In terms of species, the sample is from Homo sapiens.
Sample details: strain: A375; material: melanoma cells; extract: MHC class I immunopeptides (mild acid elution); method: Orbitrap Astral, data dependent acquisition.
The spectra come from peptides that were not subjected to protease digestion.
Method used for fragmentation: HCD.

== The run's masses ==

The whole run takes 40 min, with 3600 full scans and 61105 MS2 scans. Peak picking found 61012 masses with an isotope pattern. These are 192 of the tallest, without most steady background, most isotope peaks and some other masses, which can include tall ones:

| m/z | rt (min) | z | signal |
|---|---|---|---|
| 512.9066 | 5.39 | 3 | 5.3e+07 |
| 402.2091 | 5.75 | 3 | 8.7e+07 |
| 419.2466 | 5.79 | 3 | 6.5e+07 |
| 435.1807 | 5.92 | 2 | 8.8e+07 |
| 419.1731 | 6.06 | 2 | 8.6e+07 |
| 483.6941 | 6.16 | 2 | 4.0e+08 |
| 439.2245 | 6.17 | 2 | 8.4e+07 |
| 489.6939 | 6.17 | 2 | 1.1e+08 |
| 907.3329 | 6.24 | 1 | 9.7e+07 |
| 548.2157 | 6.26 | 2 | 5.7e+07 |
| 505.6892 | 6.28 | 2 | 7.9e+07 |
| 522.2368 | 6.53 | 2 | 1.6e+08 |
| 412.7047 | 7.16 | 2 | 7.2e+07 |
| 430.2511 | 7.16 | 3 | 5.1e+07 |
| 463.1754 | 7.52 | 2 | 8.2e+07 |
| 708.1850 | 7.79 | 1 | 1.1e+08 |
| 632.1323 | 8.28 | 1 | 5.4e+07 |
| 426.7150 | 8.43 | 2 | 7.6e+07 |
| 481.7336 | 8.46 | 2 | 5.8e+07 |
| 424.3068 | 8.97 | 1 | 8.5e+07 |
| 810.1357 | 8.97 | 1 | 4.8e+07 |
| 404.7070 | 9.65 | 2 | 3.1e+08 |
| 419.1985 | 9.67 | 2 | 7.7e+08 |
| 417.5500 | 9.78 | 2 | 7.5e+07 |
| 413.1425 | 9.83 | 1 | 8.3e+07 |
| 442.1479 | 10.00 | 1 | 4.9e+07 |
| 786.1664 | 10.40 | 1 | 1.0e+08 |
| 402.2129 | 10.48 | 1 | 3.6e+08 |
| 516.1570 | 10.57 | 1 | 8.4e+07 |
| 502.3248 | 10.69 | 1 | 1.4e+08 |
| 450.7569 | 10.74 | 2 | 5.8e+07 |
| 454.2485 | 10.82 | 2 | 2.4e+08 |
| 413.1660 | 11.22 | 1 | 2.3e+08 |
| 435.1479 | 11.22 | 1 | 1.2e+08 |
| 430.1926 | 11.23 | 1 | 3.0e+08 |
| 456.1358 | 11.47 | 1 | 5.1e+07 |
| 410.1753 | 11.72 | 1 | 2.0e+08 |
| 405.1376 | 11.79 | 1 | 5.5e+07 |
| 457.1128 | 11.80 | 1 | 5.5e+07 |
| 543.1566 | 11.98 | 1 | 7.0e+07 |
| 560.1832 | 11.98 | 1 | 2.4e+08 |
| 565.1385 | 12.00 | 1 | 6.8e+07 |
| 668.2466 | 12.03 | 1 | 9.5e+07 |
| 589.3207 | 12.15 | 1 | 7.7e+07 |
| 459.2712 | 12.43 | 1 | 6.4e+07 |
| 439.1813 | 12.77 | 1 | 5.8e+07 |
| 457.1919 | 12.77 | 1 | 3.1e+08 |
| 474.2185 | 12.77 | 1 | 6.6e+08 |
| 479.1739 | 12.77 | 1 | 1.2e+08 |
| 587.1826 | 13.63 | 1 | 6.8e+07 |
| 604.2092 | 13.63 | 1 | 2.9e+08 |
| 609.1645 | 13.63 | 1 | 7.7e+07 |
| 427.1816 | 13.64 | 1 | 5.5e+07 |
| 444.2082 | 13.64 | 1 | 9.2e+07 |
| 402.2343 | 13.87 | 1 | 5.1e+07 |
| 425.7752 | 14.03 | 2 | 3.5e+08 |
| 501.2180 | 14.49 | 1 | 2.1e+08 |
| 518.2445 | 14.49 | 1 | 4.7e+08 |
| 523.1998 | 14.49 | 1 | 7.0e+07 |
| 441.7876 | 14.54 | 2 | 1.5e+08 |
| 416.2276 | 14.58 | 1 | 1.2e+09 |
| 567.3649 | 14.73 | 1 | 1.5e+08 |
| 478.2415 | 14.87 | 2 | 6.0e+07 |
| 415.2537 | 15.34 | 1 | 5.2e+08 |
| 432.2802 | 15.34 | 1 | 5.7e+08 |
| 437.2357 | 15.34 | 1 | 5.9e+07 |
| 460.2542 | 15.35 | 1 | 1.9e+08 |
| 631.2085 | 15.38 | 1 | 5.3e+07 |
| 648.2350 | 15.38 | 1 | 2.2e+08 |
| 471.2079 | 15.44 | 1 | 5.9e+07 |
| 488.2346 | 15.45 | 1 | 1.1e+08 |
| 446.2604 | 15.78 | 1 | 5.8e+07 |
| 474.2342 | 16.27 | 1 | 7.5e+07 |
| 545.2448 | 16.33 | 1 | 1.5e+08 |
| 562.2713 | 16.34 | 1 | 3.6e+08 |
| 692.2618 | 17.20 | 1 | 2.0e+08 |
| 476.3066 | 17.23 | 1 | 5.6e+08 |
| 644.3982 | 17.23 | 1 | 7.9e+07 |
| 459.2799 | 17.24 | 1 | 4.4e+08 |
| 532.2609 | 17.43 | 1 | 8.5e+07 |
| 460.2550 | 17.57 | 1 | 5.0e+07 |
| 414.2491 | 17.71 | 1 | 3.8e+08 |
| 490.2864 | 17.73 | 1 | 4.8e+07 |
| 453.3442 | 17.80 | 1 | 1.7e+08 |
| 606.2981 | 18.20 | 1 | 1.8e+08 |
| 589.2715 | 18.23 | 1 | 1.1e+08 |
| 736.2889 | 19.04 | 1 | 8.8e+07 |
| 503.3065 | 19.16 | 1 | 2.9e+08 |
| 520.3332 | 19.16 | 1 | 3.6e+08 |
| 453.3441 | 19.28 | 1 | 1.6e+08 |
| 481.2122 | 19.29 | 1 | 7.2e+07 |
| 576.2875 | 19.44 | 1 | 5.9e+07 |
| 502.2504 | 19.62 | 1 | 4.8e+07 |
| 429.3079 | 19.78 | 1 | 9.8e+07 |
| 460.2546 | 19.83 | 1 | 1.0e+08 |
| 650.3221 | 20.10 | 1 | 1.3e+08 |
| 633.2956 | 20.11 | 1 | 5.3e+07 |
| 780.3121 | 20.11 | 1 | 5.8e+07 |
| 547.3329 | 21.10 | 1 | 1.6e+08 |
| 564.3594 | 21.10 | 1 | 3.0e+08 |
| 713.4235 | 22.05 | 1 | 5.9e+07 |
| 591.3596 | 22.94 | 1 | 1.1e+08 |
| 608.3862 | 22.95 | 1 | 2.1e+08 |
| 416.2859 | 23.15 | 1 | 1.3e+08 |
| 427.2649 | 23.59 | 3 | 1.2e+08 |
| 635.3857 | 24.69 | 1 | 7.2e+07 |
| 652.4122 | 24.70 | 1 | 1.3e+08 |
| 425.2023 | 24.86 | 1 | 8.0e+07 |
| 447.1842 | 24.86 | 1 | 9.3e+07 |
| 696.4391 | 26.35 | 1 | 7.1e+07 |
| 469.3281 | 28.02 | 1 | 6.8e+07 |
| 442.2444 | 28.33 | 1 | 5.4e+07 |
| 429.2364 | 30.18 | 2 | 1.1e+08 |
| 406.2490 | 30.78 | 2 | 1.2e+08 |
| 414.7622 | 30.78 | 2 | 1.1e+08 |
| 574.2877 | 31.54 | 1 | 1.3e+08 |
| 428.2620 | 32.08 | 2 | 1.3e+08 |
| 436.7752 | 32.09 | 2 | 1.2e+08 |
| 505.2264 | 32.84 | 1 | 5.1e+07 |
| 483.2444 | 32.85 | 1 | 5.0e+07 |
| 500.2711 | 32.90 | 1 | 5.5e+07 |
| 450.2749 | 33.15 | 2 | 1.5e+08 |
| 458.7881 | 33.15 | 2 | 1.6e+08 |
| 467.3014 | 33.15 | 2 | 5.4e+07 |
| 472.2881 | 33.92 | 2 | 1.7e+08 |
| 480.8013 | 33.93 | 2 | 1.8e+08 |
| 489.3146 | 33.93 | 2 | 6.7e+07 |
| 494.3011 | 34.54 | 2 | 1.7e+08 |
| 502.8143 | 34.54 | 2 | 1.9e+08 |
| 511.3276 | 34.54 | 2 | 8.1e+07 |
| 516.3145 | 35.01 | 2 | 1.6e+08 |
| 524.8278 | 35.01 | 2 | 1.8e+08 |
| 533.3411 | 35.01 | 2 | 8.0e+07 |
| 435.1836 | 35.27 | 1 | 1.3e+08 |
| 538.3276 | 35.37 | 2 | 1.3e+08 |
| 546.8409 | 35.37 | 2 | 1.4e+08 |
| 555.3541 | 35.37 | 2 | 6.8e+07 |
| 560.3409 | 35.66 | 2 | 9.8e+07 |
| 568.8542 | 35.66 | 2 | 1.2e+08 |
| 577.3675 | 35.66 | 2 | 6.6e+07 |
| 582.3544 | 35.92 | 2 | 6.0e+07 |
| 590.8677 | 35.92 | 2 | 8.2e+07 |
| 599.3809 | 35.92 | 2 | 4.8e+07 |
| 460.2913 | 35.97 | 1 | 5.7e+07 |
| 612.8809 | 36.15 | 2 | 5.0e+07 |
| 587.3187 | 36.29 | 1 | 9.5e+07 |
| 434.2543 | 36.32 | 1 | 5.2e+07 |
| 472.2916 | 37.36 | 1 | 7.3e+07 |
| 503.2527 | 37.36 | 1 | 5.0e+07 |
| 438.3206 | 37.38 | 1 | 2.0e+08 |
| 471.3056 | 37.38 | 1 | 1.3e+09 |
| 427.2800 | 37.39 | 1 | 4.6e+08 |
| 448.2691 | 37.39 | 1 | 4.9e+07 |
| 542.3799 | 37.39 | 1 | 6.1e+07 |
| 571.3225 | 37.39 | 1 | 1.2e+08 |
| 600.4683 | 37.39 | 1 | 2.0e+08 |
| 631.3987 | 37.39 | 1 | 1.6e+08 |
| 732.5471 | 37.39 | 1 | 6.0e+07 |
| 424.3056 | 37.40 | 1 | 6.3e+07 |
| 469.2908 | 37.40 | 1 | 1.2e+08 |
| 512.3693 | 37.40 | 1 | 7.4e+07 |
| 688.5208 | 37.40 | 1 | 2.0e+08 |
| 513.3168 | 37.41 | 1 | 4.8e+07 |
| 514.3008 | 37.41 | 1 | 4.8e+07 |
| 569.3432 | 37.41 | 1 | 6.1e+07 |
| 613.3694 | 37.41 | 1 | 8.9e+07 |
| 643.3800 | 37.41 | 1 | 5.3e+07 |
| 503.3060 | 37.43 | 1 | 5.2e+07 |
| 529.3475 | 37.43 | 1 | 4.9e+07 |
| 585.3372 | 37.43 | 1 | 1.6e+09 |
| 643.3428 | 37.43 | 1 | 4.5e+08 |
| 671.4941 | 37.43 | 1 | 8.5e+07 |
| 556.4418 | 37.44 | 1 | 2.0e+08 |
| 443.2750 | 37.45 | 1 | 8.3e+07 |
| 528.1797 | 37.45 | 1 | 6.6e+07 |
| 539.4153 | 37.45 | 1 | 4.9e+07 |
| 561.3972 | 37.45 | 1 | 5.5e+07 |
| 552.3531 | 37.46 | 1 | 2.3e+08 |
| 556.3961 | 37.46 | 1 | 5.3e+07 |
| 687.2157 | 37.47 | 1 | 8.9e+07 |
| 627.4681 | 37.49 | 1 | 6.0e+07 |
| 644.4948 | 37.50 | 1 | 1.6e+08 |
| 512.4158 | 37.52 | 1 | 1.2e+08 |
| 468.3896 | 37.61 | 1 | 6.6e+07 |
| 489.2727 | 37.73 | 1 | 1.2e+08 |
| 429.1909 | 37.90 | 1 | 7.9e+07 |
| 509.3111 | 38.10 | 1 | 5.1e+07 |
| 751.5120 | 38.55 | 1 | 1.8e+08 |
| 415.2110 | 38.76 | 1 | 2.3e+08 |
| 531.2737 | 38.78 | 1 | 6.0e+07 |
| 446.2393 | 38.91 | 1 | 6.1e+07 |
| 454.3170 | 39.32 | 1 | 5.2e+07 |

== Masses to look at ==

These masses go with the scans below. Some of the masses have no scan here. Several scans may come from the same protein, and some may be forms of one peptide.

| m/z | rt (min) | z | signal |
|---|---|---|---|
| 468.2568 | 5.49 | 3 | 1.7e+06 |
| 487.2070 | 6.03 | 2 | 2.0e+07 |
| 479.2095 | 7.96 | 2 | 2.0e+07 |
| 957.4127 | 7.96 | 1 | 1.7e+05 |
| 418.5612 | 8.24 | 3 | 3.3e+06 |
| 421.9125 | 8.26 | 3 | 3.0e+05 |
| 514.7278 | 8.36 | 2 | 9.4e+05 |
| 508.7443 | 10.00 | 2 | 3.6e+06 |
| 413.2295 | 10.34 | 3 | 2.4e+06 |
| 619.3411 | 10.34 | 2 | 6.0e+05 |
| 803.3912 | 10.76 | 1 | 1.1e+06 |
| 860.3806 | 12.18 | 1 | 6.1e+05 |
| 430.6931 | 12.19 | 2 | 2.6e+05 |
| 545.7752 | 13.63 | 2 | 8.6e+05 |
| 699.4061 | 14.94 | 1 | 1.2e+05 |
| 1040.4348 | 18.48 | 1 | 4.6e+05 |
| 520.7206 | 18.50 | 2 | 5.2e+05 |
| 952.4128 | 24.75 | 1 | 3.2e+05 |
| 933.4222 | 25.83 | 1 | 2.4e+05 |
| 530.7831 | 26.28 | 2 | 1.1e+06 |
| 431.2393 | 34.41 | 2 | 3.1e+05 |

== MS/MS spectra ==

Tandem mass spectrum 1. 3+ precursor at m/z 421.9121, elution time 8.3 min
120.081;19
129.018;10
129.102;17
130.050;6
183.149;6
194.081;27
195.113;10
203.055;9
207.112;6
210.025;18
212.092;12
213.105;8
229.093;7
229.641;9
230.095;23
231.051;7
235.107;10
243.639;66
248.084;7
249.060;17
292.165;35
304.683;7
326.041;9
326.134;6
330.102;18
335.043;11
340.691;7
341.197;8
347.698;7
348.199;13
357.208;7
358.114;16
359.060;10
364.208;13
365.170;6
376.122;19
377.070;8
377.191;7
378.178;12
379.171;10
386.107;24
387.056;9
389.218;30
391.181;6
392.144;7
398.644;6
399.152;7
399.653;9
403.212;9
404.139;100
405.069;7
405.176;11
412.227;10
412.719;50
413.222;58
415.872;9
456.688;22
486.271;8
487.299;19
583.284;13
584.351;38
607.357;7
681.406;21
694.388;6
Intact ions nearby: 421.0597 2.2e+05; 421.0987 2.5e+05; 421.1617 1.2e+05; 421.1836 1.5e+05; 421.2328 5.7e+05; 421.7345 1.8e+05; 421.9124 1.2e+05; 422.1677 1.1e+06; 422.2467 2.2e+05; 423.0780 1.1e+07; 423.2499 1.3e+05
Candidate: PPPPPPPPPSRK
Confidence in the match: 95%
From: Probable ATP-dependent RNA helicase DDX17 (DDX17, Q92841)
Identified fragments:
129.102  y(1)-H2O
195.113  b(2)
292.165  b(3)
357.208  y(10)+++
389.218  b(4)
486.271  b(5)
487.299  y(4)
584.351  y(5)
681.406  y(6)

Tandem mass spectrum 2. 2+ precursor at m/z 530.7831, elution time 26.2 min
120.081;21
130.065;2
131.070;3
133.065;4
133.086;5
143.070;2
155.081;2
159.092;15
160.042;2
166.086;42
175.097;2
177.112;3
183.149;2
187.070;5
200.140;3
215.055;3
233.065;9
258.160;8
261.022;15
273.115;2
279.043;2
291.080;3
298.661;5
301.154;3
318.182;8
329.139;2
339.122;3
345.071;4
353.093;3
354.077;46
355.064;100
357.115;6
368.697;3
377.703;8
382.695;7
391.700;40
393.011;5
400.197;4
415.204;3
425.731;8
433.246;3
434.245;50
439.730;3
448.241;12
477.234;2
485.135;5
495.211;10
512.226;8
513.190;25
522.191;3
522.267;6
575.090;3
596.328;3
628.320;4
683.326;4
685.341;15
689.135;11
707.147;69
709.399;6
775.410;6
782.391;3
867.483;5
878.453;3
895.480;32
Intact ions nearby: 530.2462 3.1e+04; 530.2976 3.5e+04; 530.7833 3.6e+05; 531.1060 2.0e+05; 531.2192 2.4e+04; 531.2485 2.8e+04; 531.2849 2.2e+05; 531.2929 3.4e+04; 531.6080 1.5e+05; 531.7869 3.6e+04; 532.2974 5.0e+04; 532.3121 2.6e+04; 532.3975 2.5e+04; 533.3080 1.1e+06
Candidate: WVRGEGPIF
Confidence in the match: 99%
From: Dipeptidyl peptidase 2 (DPP7, Q9UHL4)
Identified fragments:
120.081  immonium F
159.092  immonium W
166.086  y(1)
258.160  a(2)
382.695  b(7)-H2O++
391.700  b(7)++
400.197  internal-RGEG
433.246  y(4)
439.730  b(8)-NH3++
448.241  b(8)++
522.267  parent-NH3++
628.320  b(5)
685.341  b(6)
775.410  y(7)
782.391  b(7)
867.483  a(8)
878.453  b(8)-NH3
895.480  b(8)

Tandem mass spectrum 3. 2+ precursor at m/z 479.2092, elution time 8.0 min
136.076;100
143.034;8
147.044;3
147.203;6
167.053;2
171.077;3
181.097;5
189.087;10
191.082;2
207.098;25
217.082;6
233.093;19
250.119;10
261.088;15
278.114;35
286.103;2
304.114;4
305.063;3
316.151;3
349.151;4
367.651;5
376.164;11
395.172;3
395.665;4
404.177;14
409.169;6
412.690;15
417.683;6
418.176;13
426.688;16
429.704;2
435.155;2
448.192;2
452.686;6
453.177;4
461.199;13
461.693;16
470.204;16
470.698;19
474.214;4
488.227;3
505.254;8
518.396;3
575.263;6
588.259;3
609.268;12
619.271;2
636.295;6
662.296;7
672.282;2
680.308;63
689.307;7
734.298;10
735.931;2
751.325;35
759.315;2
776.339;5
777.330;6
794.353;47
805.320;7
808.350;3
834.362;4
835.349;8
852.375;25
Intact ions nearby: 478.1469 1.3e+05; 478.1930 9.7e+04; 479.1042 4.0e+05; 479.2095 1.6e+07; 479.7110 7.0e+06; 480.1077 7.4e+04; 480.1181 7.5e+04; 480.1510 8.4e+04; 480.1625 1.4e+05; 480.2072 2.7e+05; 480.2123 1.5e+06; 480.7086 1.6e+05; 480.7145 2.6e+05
Candidate: YNARMDTS
Confidence in the match: 99%
From: THO complex subunit 4 (ALYREF, Q86V81)
Identified fragments:
136.076  immonium Y
189.087  y(2)-H2O
207.098  y(2)
217.082  internal-DT
250.119  a(2)
261.088  b(2)-NH3
278.114  b(2)
304.114  y(3)-H2O
349.151  b(3)
367.651  b(6)-NH3++
376.164  b(6)++
417.683  b(7)-H2O++
418.176  b(7)-NH3++
426.688  b(7)++
435.155  y(4)-H2O
470.204  parent-H2O++
470.698  parent-NH3++
474.214  internal-ARMD
488.227  b(4)-NH3
505.254  b(4)
609.268  y(5)
619.271  b(5)-NH3
636.295  b(5)
662.296  y(6)-H2O
680.308  y(6)
734.298  b(6)-NH3
751.325  b(6)
776.339  y(7)-H2O
777.330  y(7)-NH3
794.353  y(7)
834.362  b(7)-H2O
835.349  b(7)-NH3
852.375  b(7)

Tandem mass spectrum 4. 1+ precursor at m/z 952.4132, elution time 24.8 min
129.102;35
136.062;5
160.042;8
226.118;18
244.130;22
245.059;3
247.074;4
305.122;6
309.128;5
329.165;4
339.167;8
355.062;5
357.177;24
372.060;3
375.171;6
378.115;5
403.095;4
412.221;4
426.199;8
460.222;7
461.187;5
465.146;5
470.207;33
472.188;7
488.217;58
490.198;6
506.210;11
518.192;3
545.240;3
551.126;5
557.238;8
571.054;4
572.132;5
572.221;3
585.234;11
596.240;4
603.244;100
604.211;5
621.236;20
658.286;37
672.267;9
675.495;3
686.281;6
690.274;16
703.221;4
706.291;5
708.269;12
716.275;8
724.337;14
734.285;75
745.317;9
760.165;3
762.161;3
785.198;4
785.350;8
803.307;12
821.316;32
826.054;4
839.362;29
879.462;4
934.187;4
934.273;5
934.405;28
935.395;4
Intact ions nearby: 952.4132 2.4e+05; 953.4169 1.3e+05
Candidate: (+42.01)-ADKMDMSL
Confidence in the match: 99%
From: THO complex subunit 4 (ALYREF, Q86V81)
Identified fragments:
244.130  internal-DK
247.074  internal-MD
357.177  b(3)
375.171  internal-DKM
378.115  internal-MDM
460.222  a(4)
465.146  internal-MDMS
470.207  b(4)-H2O
488.217  b(4)
490.198  internal-DKMD
506.210  internal-KMDM
585.234  b(5)-H2O
596.240  y(5)
603.244  b(5)
706.291  a(6)
716.275  b(6)-H2O
724.337  y(6)
734.285  b(6)
803.307  b(7)-H2O
821.316  b(7)
839.362  y(7)
934.405  parent-H2O
935.395  parent-H2O 13C

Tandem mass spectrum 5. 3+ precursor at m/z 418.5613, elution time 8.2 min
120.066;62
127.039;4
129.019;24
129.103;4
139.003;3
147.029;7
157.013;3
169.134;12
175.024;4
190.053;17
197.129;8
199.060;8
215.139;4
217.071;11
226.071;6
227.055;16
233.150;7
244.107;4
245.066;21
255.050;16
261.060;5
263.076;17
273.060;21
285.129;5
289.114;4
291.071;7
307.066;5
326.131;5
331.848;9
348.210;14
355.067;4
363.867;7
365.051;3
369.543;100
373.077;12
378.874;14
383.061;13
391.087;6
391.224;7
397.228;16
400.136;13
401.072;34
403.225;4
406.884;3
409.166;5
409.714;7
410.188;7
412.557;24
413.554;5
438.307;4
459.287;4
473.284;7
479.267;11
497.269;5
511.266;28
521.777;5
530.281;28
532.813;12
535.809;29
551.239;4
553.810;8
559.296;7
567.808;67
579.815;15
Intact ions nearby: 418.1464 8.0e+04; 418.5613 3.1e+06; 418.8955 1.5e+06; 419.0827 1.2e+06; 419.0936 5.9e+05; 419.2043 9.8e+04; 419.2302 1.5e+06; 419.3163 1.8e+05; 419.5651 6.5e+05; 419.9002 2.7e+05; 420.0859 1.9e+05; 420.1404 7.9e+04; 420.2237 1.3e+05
Candidate: (+42.01)-M(+15.99)NKHQKPVLT
Confidence in the match: 90%
From: eIF5-mimic protein 1 (BZW2, Q9Y6E2)
Identified fragments:
120.066  y(1)
190.053  b(1)
215.139  y(2)-H2O
233.150  y(2)
285.129  b(4)++
397.228  parent-CH4SO+++
412.557  parent-H2O+++
438.307  internal-KPVL
511.266  b(8)++
532.813  y(9)++
551.239  b(4)-H2O
559.296  b(9)-NH3++
567.808  b(9)++

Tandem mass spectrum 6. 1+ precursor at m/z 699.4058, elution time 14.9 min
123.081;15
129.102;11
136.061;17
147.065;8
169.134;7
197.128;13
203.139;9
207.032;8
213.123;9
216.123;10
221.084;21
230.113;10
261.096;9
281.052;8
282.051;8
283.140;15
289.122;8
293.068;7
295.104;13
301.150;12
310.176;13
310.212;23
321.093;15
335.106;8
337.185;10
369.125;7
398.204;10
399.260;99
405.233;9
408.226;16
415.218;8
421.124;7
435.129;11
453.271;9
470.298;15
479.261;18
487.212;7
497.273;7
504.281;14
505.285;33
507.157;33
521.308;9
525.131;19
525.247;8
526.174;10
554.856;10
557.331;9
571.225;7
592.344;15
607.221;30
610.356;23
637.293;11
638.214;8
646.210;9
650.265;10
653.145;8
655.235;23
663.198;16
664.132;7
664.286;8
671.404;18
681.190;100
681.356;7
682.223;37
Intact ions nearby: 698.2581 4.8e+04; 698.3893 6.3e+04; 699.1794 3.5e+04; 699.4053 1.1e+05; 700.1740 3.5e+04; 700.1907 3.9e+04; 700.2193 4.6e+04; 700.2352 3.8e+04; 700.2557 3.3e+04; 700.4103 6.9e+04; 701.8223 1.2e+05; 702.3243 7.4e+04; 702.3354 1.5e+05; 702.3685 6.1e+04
Candidate: AASAPVLA
Confidence in the match: 99%
From: Dipeptidyl peptidase 2 (DPP7, Q9UHL4)
Identified fragments:
203.139  y(2)
230.113  b(3)
283.140  b(4)-H2O
301.150  b(4)
310.212  internal-PVL
398.204  b(5)
399.260  y(4)
470.298  y(5)
479.261  b(6)-H2O
497.273  b(6)
557.331  y(6)
592.344  b(7)-H2O
610.356  b(7)

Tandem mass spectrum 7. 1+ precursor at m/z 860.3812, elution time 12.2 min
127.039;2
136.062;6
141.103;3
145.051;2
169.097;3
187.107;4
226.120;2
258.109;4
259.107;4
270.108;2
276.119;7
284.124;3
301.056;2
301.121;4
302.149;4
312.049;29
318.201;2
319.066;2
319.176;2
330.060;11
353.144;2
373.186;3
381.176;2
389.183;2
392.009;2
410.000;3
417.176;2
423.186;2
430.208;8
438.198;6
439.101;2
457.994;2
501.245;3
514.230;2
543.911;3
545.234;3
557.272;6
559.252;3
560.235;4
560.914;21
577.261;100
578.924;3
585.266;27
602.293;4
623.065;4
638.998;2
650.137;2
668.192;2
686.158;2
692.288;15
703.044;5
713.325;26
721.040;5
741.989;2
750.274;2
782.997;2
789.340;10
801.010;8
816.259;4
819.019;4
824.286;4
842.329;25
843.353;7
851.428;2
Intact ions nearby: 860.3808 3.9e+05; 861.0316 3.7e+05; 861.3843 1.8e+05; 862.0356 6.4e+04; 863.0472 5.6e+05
Candidate: APDPGFQE
Confidence in the match: 99%
From: Dipeptidyl peptidase 2 (DPP7, Q9UHL4)
Identified fragments:
141.103  a(2)
169.097  b(2)
258.109  y(2)-H2O
270.108  internal-DPG
276.119  y(2)
284.124  b(3)
302.149  internal-PGF
381.176  b(4)
417.176  internal-DPGF
423.186  y(3)
430.208  internal-PGFQ
438.198  b(5)
514.230  internal-PDPGF
557.272  a(6)
559.252  y(5)-H2O
560.235  y(5)-NH3
577.261  y(5)
585.266  b(6)
692.288  y(6)
713.325  b(7)
789.340  y(7)
843.353  parent-NH3

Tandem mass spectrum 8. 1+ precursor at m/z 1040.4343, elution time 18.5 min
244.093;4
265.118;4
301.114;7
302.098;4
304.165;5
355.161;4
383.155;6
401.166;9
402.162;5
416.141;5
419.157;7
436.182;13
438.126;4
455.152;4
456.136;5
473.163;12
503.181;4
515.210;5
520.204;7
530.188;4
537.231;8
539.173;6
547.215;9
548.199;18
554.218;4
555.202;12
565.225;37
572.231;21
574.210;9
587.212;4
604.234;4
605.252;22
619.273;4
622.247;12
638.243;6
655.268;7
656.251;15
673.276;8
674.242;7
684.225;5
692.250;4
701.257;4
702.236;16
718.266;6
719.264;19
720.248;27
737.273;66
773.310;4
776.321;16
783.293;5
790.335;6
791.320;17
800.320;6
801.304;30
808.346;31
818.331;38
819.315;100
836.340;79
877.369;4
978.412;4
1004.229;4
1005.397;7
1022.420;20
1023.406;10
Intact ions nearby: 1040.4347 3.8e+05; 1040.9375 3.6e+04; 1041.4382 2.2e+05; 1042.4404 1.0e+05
Candidate: YTGNEGDVW
Confidence in the match: 99%
From: Dipeptidyl peptidase 2 (DPP7, Q9UHL4)
Identified fragments:
244.093  internal-NE
265.118  b(2)
301.114  internal-GNE
302.098  internal-EGD
304.165  y(2)
401.166  internal-EGDV
402.162  internal-TGNE
416.141  internal-NEGD
419.157  b(4)-NH3
436.182  b(4)
537.231  a(5)
547.215  b(5)-H2O
548.199  b(5)-NH3
565.225  b(5)
604.234  b(6)-H2O
605.252  y(5)
622.247  b(6)
719.264  b(7)-H2O
720.248  b(7)-NH3
737.273  b(7)
776.321  y(7)
808.346  a(8)
818.331  b(8)-H2O
819.315  b(8)-NH3
836.340  b(8)
877.369  y(8)
1022.420  parent-H2O
1023.406  parent-NH3

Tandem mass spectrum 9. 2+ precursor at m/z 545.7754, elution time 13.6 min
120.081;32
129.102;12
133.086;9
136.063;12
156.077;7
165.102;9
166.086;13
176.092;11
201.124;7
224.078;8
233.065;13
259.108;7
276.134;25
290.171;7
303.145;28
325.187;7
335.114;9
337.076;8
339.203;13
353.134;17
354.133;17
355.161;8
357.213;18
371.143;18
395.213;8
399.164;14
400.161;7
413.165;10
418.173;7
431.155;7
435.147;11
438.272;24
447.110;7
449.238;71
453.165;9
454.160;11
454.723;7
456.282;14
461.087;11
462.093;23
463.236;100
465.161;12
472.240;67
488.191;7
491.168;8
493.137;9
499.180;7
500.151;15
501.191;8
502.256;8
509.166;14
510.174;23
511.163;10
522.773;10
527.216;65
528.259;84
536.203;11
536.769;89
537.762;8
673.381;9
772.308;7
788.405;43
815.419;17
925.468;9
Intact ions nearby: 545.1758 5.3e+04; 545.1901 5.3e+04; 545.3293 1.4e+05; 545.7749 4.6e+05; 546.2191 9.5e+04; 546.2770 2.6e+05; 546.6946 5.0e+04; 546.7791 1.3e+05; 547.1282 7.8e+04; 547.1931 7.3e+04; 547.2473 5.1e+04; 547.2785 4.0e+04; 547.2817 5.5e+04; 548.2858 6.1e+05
Candidate: FQQRLDHF
Confidence in the match: 99%
From: Dipeptidyl peptidase 2 (DPP7, Q9UHL4)
Identified fragments:
120.081  immonium F
166.086  y(1)
259.108  b(2)-NH3
276.134  b(2)
303.145  y(2)
400.161  y(3)-H2O
418.173  y(3)
454.723  b(7)-NH3++
463.236  b(7)++
472.240  y(7)++
536.769  parent-H2O++
673.381  b(5)
788.405  b(6)
815.419  y(6)
925.468  b(7)

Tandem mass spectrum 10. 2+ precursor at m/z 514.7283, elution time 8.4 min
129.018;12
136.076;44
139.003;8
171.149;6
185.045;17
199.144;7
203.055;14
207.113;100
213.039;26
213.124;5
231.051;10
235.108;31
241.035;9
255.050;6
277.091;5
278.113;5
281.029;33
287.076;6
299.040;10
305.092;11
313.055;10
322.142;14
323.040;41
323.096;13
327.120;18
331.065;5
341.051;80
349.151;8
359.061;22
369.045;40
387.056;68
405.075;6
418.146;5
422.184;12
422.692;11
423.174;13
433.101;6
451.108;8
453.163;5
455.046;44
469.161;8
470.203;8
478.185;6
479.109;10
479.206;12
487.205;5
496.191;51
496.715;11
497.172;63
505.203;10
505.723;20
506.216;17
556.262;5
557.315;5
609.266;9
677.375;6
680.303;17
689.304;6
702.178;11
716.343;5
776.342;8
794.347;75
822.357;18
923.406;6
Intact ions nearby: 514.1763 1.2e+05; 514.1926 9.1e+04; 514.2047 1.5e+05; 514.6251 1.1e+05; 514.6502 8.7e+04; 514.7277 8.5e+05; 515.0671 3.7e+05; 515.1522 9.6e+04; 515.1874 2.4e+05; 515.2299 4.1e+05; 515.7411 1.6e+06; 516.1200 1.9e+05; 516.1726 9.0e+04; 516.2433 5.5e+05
Against scan 3, this peptide measures about 71.04 Da heavier. Recurring here: that scan's y(5), y(6) and y(7). Shifted by that mass: scan 3's b(2) to 349.151 (b(3) here), b(6) to 822.357 (b(7) here), b(7) to 923.406 (b(8) here).
Candidate: AYNARMDTS
Confidence in the match: 99%
From: THO complex subunit 4 (ALYREF, Q86V81)
Identified fragments:
136.076  immonium Y
207.113  a(2)
235.108  b(2)
349.151  b(3)
453.163  y(4)
470.203  y(8)-H2O++
479.206  y(8)++
505.723  parent-H2O++
506.216  parent-NH3++
609.266  y(5)
680.303  y(6)
776.342  y(7)-H2O
794.347  y(7)
822.357  b(7)
923.406  b(8)

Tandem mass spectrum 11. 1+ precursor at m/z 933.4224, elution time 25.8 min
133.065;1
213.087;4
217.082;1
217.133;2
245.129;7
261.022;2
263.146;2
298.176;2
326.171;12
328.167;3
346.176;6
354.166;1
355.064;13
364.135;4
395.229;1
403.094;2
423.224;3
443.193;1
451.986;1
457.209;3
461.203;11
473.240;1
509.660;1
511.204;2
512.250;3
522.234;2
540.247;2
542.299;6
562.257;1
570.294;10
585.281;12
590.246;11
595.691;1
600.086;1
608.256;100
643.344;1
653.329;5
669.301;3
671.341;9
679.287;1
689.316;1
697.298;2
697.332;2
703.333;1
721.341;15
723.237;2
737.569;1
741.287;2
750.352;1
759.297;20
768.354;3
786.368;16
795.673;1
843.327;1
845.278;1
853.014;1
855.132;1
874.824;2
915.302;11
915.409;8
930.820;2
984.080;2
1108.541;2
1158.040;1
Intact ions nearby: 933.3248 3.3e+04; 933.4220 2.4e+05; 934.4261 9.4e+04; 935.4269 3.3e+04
Candidate: PDLPFTDE
Confidence in the match: 99%
From: Dipeptidyl peptidase 2 (DPP7, Q9UHL4)
Identified fragments:
213.087  b(2)
217.082  internal-TD
217.133  internal-PF-CO
245.129  internal-PF
298.176  a(3)
326.171  b(3)
328.167  internal-PFT-H2O
346.176  internal-PFT
364.135  y(3)
395.229  a(4)
423.224  b(4)
461.203  internal-PFTD
473.240  internal-DLPF
511.204  y(4)
542.299  a(5)
570.294  b(5)
590.246  y(5)-H2O
608.256  y(5)
643.344  a(6)
653.329  b(6)-H2O
671.341  b(6)
703.333  y(6)-H2O
721.341  y(6)
768.354  b(7)-H2O
786.368  b(7)
915.409  parent-H2O

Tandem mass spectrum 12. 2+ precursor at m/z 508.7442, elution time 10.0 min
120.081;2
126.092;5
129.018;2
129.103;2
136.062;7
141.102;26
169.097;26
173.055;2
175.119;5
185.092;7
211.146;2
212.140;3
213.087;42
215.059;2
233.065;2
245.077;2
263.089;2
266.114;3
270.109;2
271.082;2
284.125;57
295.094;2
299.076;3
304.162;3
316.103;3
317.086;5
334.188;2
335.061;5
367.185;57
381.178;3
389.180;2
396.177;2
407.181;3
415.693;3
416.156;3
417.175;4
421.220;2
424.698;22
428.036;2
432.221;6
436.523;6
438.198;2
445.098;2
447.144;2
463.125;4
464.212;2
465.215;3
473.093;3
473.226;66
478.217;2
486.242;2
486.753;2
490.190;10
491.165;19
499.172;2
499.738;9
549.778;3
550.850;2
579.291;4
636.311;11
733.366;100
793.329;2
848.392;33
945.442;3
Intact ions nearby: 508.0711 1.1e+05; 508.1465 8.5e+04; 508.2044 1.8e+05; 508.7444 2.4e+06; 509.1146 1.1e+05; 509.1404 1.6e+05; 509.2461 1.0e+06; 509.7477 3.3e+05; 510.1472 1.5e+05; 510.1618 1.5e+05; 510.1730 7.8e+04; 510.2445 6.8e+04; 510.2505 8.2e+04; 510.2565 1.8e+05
Compared with scan 7, this peptide measures about 156.10 Da heavier. Recurring here: scan 7's b(2), b(3), b(4) and b(5). Shifted by that mass: that scan's y(2) to 432.221 (y(3) here), y(3) to 579.291 (y(4) here), y(5) to 733.366 (y(6) here), y(6) to 848.392 (y(7) here), y(7) to 945.442 (y(8) here).
Candidate: APDPGFQER
Confidence in the match: 99%
From: Dipeptidyl peptidase 2 (DPP7, Q9UHL4)
Identified fragments:
120.081  immonium F
141.102  a(2)
169.097  b(2)
175.119  y(1)
185.092  internal-PD-CO
213.087  internal-PD
266.114  b(3)-H2O
270.109  internal-DPG
284.125  b(3)
304.162  y(2)
367.185  y(6)++
381.178  b(4)
415.693  y(7)-H2O++
417.175  internal-DPGF
424.698  y(7)++
432.221  y(3)
438.198  b(5)
473.226  y(8)++
499.738  parent-H2O++
579.291  y(4)
636.311  y(5)
733.366  y(6)
848.392  y(7)
945.442  y(8)

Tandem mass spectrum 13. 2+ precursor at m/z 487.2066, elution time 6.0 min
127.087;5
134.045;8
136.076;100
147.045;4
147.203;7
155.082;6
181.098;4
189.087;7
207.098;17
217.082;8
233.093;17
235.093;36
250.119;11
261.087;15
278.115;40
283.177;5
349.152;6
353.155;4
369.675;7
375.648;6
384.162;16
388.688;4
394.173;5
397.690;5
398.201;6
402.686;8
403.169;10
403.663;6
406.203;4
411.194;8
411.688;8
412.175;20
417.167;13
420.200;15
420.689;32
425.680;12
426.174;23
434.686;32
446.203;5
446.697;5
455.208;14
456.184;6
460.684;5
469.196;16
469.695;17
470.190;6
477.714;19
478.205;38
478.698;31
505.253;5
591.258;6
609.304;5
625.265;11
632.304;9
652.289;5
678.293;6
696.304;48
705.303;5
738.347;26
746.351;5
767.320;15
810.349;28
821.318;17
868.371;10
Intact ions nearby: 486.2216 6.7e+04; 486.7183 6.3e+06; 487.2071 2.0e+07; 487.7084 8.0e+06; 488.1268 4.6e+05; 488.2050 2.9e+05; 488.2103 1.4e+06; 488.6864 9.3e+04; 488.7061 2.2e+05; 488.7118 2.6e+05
Against scan 3, the neutral mass is about 15.99 Da heavier. Shared peaks include that scan's b(2), b(3), b(4) and y(2). Moved by the same mass, divided by the ion's charge: scan 3's b(5) to 652.289, b(6) to 767.320, b(6)++ to 384.162, b(7) to 868.371, b(7)++ to 434.686.
Candidate: YNARM(+15.99)DTS
Confidence in the match: 99%
From: THO complex subunit 4 (ALYREF, Q86V81)
Identified fragments:
136.076  immonium Y
189.087  y(2)-H2O
207.098  y(2)
217.082  internal-DT
250.119  a(2)
261.087  b(2)-NH3
278.115  b(2)
349.152  b(3)
375.648  b(6)-NH3++
384.162  b(6)++
425.680  b(7)-H2O++
426.174  b(7)-NH3++
434.686  b(7)++
455.208  parent-CH4SO++
478.205  parent-H2O++
478.698  parent-NH3++
505.253  b(4)
625.265  y(5)
632.304  y(6)-CH4SO
652.289  b(5)
678.293  y(6)-H2O
696.304  y(6)
746.351  y(7)-CH4SO
767.320  b(6)
810.349  y(7)
868.371  b(7)

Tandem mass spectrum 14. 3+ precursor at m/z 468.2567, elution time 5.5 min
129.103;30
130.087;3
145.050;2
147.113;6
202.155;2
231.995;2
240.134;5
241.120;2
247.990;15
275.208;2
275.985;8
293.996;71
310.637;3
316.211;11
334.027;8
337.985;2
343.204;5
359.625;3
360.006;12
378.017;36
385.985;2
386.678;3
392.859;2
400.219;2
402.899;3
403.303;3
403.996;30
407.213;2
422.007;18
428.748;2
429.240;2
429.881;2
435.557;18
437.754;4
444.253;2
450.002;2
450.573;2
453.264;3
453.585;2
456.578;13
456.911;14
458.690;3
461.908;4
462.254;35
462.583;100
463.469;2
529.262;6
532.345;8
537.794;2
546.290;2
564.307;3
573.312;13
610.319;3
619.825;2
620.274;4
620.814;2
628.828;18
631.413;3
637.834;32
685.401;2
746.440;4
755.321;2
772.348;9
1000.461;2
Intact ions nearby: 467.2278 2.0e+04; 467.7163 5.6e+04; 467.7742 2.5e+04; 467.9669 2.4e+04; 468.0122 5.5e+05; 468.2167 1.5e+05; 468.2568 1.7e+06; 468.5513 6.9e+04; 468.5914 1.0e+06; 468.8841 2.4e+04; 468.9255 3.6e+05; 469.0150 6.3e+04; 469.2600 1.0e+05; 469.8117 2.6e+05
Candidate: KEAAEQDVEKKK
Confidence in the match: 99%
From: Large ribosomal subunit protein eL13 (RPL13, P26373)
Identified fragments:
129.103  y(1)-H2O
130.087  y(1)-NH3
147.113  y(1)
202.155  y(3)++
240.134  b(2)-H2O
241.120  b(2)-NH3
275.208  y(2)
316.211  y(5)++
386.678  b(7)++
400.219  b(4)
403.303  y(3)
428.748  y(7)-H2O++
429.240  y(7)-NH3++
437.754  y(7)++
462.254  parent-H2O+++
462.583  parent-NH3+++
529.262  b(5)
532.345  y(4)
537.794  y(9)++
564.307  y(10)-H2O++
573.312  y(10)++
619.825  b(11)-H2O++
628.828  b(11)++
631.413  y(5)
637.834  y(11)++
746.440  y(6)
755.321  b(7)-NH3
772.348  b(7)
1000.461  b(9)

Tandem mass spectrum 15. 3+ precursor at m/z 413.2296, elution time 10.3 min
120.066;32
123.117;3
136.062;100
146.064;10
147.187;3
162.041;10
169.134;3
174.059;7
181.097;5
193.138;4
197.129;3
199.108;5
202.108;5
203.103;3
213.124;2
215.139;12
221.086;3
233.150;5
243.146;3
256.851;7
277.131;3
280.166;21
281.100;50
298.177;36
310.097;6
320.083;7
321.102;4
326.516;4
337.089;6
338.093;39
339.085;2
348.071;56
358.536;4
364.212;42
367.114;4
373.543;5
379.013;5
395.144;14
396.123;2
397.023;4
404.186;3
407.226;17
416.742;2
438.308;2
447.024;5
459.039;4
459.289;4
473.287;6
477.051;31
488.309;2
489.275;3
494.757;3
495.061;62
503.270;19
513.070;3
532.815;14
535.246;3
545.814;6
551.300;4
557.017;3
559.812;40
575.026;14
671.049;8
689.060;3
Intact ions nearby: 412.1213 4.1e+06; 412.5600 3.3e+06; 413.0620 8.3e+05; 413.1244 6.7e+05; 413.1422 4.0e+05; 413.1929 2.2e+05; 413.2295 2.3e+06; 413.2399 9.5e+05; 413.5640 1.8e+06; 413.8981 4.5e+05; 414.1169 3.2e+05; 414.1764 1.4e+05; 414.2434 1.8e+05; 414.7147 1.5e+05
Compared with scan 5, the neutral mass is about 16.00 Da lighter. Recurring here: that scan's y(1), y(2) and y(9)++. Moved by the same mass, divided by the ion's charge: scan 5's b(1) to 174.059, b(4)++ to 277.131, b(8)++ to 503.270, b(9)++ to 559.812.
Candidate: (+42.01)-MNKHQKPVLT
Confidence in the match: 90%
From: eIF5-mimic protein 1 (BZW2, Q9Y6E2)
Identified fragments:
120.066  y(1)
146.064  a(1)
174.059  b(1)
215.139  y(2)-H2O
233.150  y(2)
277.131  b(4)++
407.226  parent-H2O+++
438.308  internal-KPVL
494.757  b(8)-NH3++
503.270  b(8)++
532.815  y(9)++
535.246  b(4)-H2O
551.300  b(9)-NH3++
559.812  b(9)++

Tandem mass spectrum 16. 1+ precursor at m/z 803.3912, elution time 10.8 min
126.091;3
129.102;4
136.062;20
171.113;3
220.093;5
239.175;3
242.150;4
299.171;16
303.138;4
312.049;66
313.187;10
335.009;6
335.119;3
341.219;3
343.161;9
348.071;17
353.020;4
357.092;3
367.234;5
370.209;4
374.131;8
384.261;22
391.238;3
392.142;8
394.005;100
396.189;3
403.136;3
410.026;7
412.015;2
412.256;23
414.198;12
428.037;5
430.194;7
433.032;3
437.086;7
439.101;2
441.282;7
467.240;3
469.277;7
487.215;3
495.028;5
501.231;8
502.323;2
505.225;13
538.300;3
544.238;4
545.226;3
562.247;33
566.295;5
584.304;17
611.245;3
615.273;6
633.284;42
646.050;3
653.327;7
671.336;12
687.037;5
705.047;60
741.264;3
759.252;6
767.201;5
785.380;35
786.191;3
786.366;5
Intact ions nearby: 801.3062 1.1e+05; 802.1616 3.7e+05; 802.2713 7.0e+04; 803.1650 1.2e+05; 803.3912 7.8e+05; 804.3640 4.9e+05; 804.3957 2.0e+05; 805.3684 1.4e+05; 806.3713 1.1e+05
Candidate: AVAGLGDSN
Confidence in the match: 99%
From: Dipeptidyl peptidase 2 (DPP7, Q9UHL4)
Identified fragments:
171.113  b(2)
220.093  y(2)
242.150  b(3)
299.171  b(4)
335.119  y(3)
341.219  internal-VAGL
343.161  internal-GLGD
374.131  y(4)-H2O
384.261  a(5)
392.142  y(4)
412.256  b(5)
441.282  a(6)
469.277  b(6)
487.215  y(5)-H2O
505.225  y(5)
544.238  y(6)-H2O
545.226  y(6)-NH3
562.247  y(6)
566.295  b(7)-H2O
584.304  b(7)
615.273  y(7)-H2O
633.284  y(7)
653.327  b(8)-H2O
671.336  b(8)
785.380  parent-H2O
786.366  parent-NH3

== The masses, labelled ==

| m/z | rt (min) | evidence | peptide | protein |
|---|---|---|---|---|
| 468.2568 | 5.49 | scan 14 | KEAAEQDVEKKK | RPL13 |
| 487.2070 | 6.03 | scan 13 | YNARM(+15.99)DTS | ALYREF |
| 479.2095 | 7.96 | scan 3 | YNARMDTS | ALYREF |
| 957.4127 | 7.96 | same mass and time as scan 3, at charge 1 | YNARMDTS | ALYREF |
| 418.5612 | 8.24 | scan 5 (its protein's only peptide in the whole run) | (+42.01)-M(+15.99)NKHQKPVLT | BZW2 (rests on one peptide) |
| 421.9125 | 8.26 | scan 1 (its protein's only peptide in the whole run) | PPPPPPPPPSRK | DDX17 (rests on one peptide) |
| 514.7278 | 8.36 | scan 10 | AYNARMDTS | ALYREF |
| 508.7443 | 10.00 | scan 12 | APDPGFQER | DPP7 |
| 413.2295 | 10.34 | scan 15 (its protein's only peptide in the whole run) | (+42.01)-MNKHQKPVLT | BZW2 (rests on one peptide) |
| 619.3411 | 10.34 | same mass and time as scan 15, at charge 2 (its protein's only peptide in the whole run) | (+42.01)-MNKHQKPVLT | BZW2 (rests on one peptide) |
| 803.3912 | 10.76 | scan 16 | AVAGLGDSN | DPP7 |
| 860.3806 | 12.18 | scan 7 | APDPGFQE | DPP7 |
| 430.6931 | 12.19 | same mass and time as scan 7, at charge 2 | APDPGFQE | DPP7 |
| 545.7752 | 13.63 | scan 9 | FQQRLDHF | DPP7 |
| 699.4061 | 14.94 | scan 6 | AASAPVLA | DPP7 |
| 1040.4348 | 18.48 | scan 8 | YTGNEGDVW | DPP7 |
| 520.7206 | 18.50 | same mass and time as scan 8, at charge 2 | YTGNEGDVW | DPP7 |
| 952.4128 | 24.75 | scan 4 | (+42.01)-ADKMDMSL | ALYREF |
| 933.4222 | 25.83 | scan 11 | PDLPFTDE | DPP7 |
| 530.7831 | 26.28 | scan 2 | WVRGEGPIF | DPP7 |
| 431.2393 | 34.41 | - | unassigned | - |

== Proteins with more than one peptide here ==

- Scans 2, 6, 7, 8, 9, 11, 12 and 16: 8 peptides of Dipeptidyl peptidase 2 (DPP7, Q9UHL4). These scans cover residues 26-34, 36-43, 64-72, 74-82, 184-199 and 369-376 of its 492 residues.
- Scans 3, 4, 10 and 13: 3 peptides of THO complex subunit 4 (ALYREF, Q86V81). These scans cover residues 2-9 and 249-257 of its 257 residues.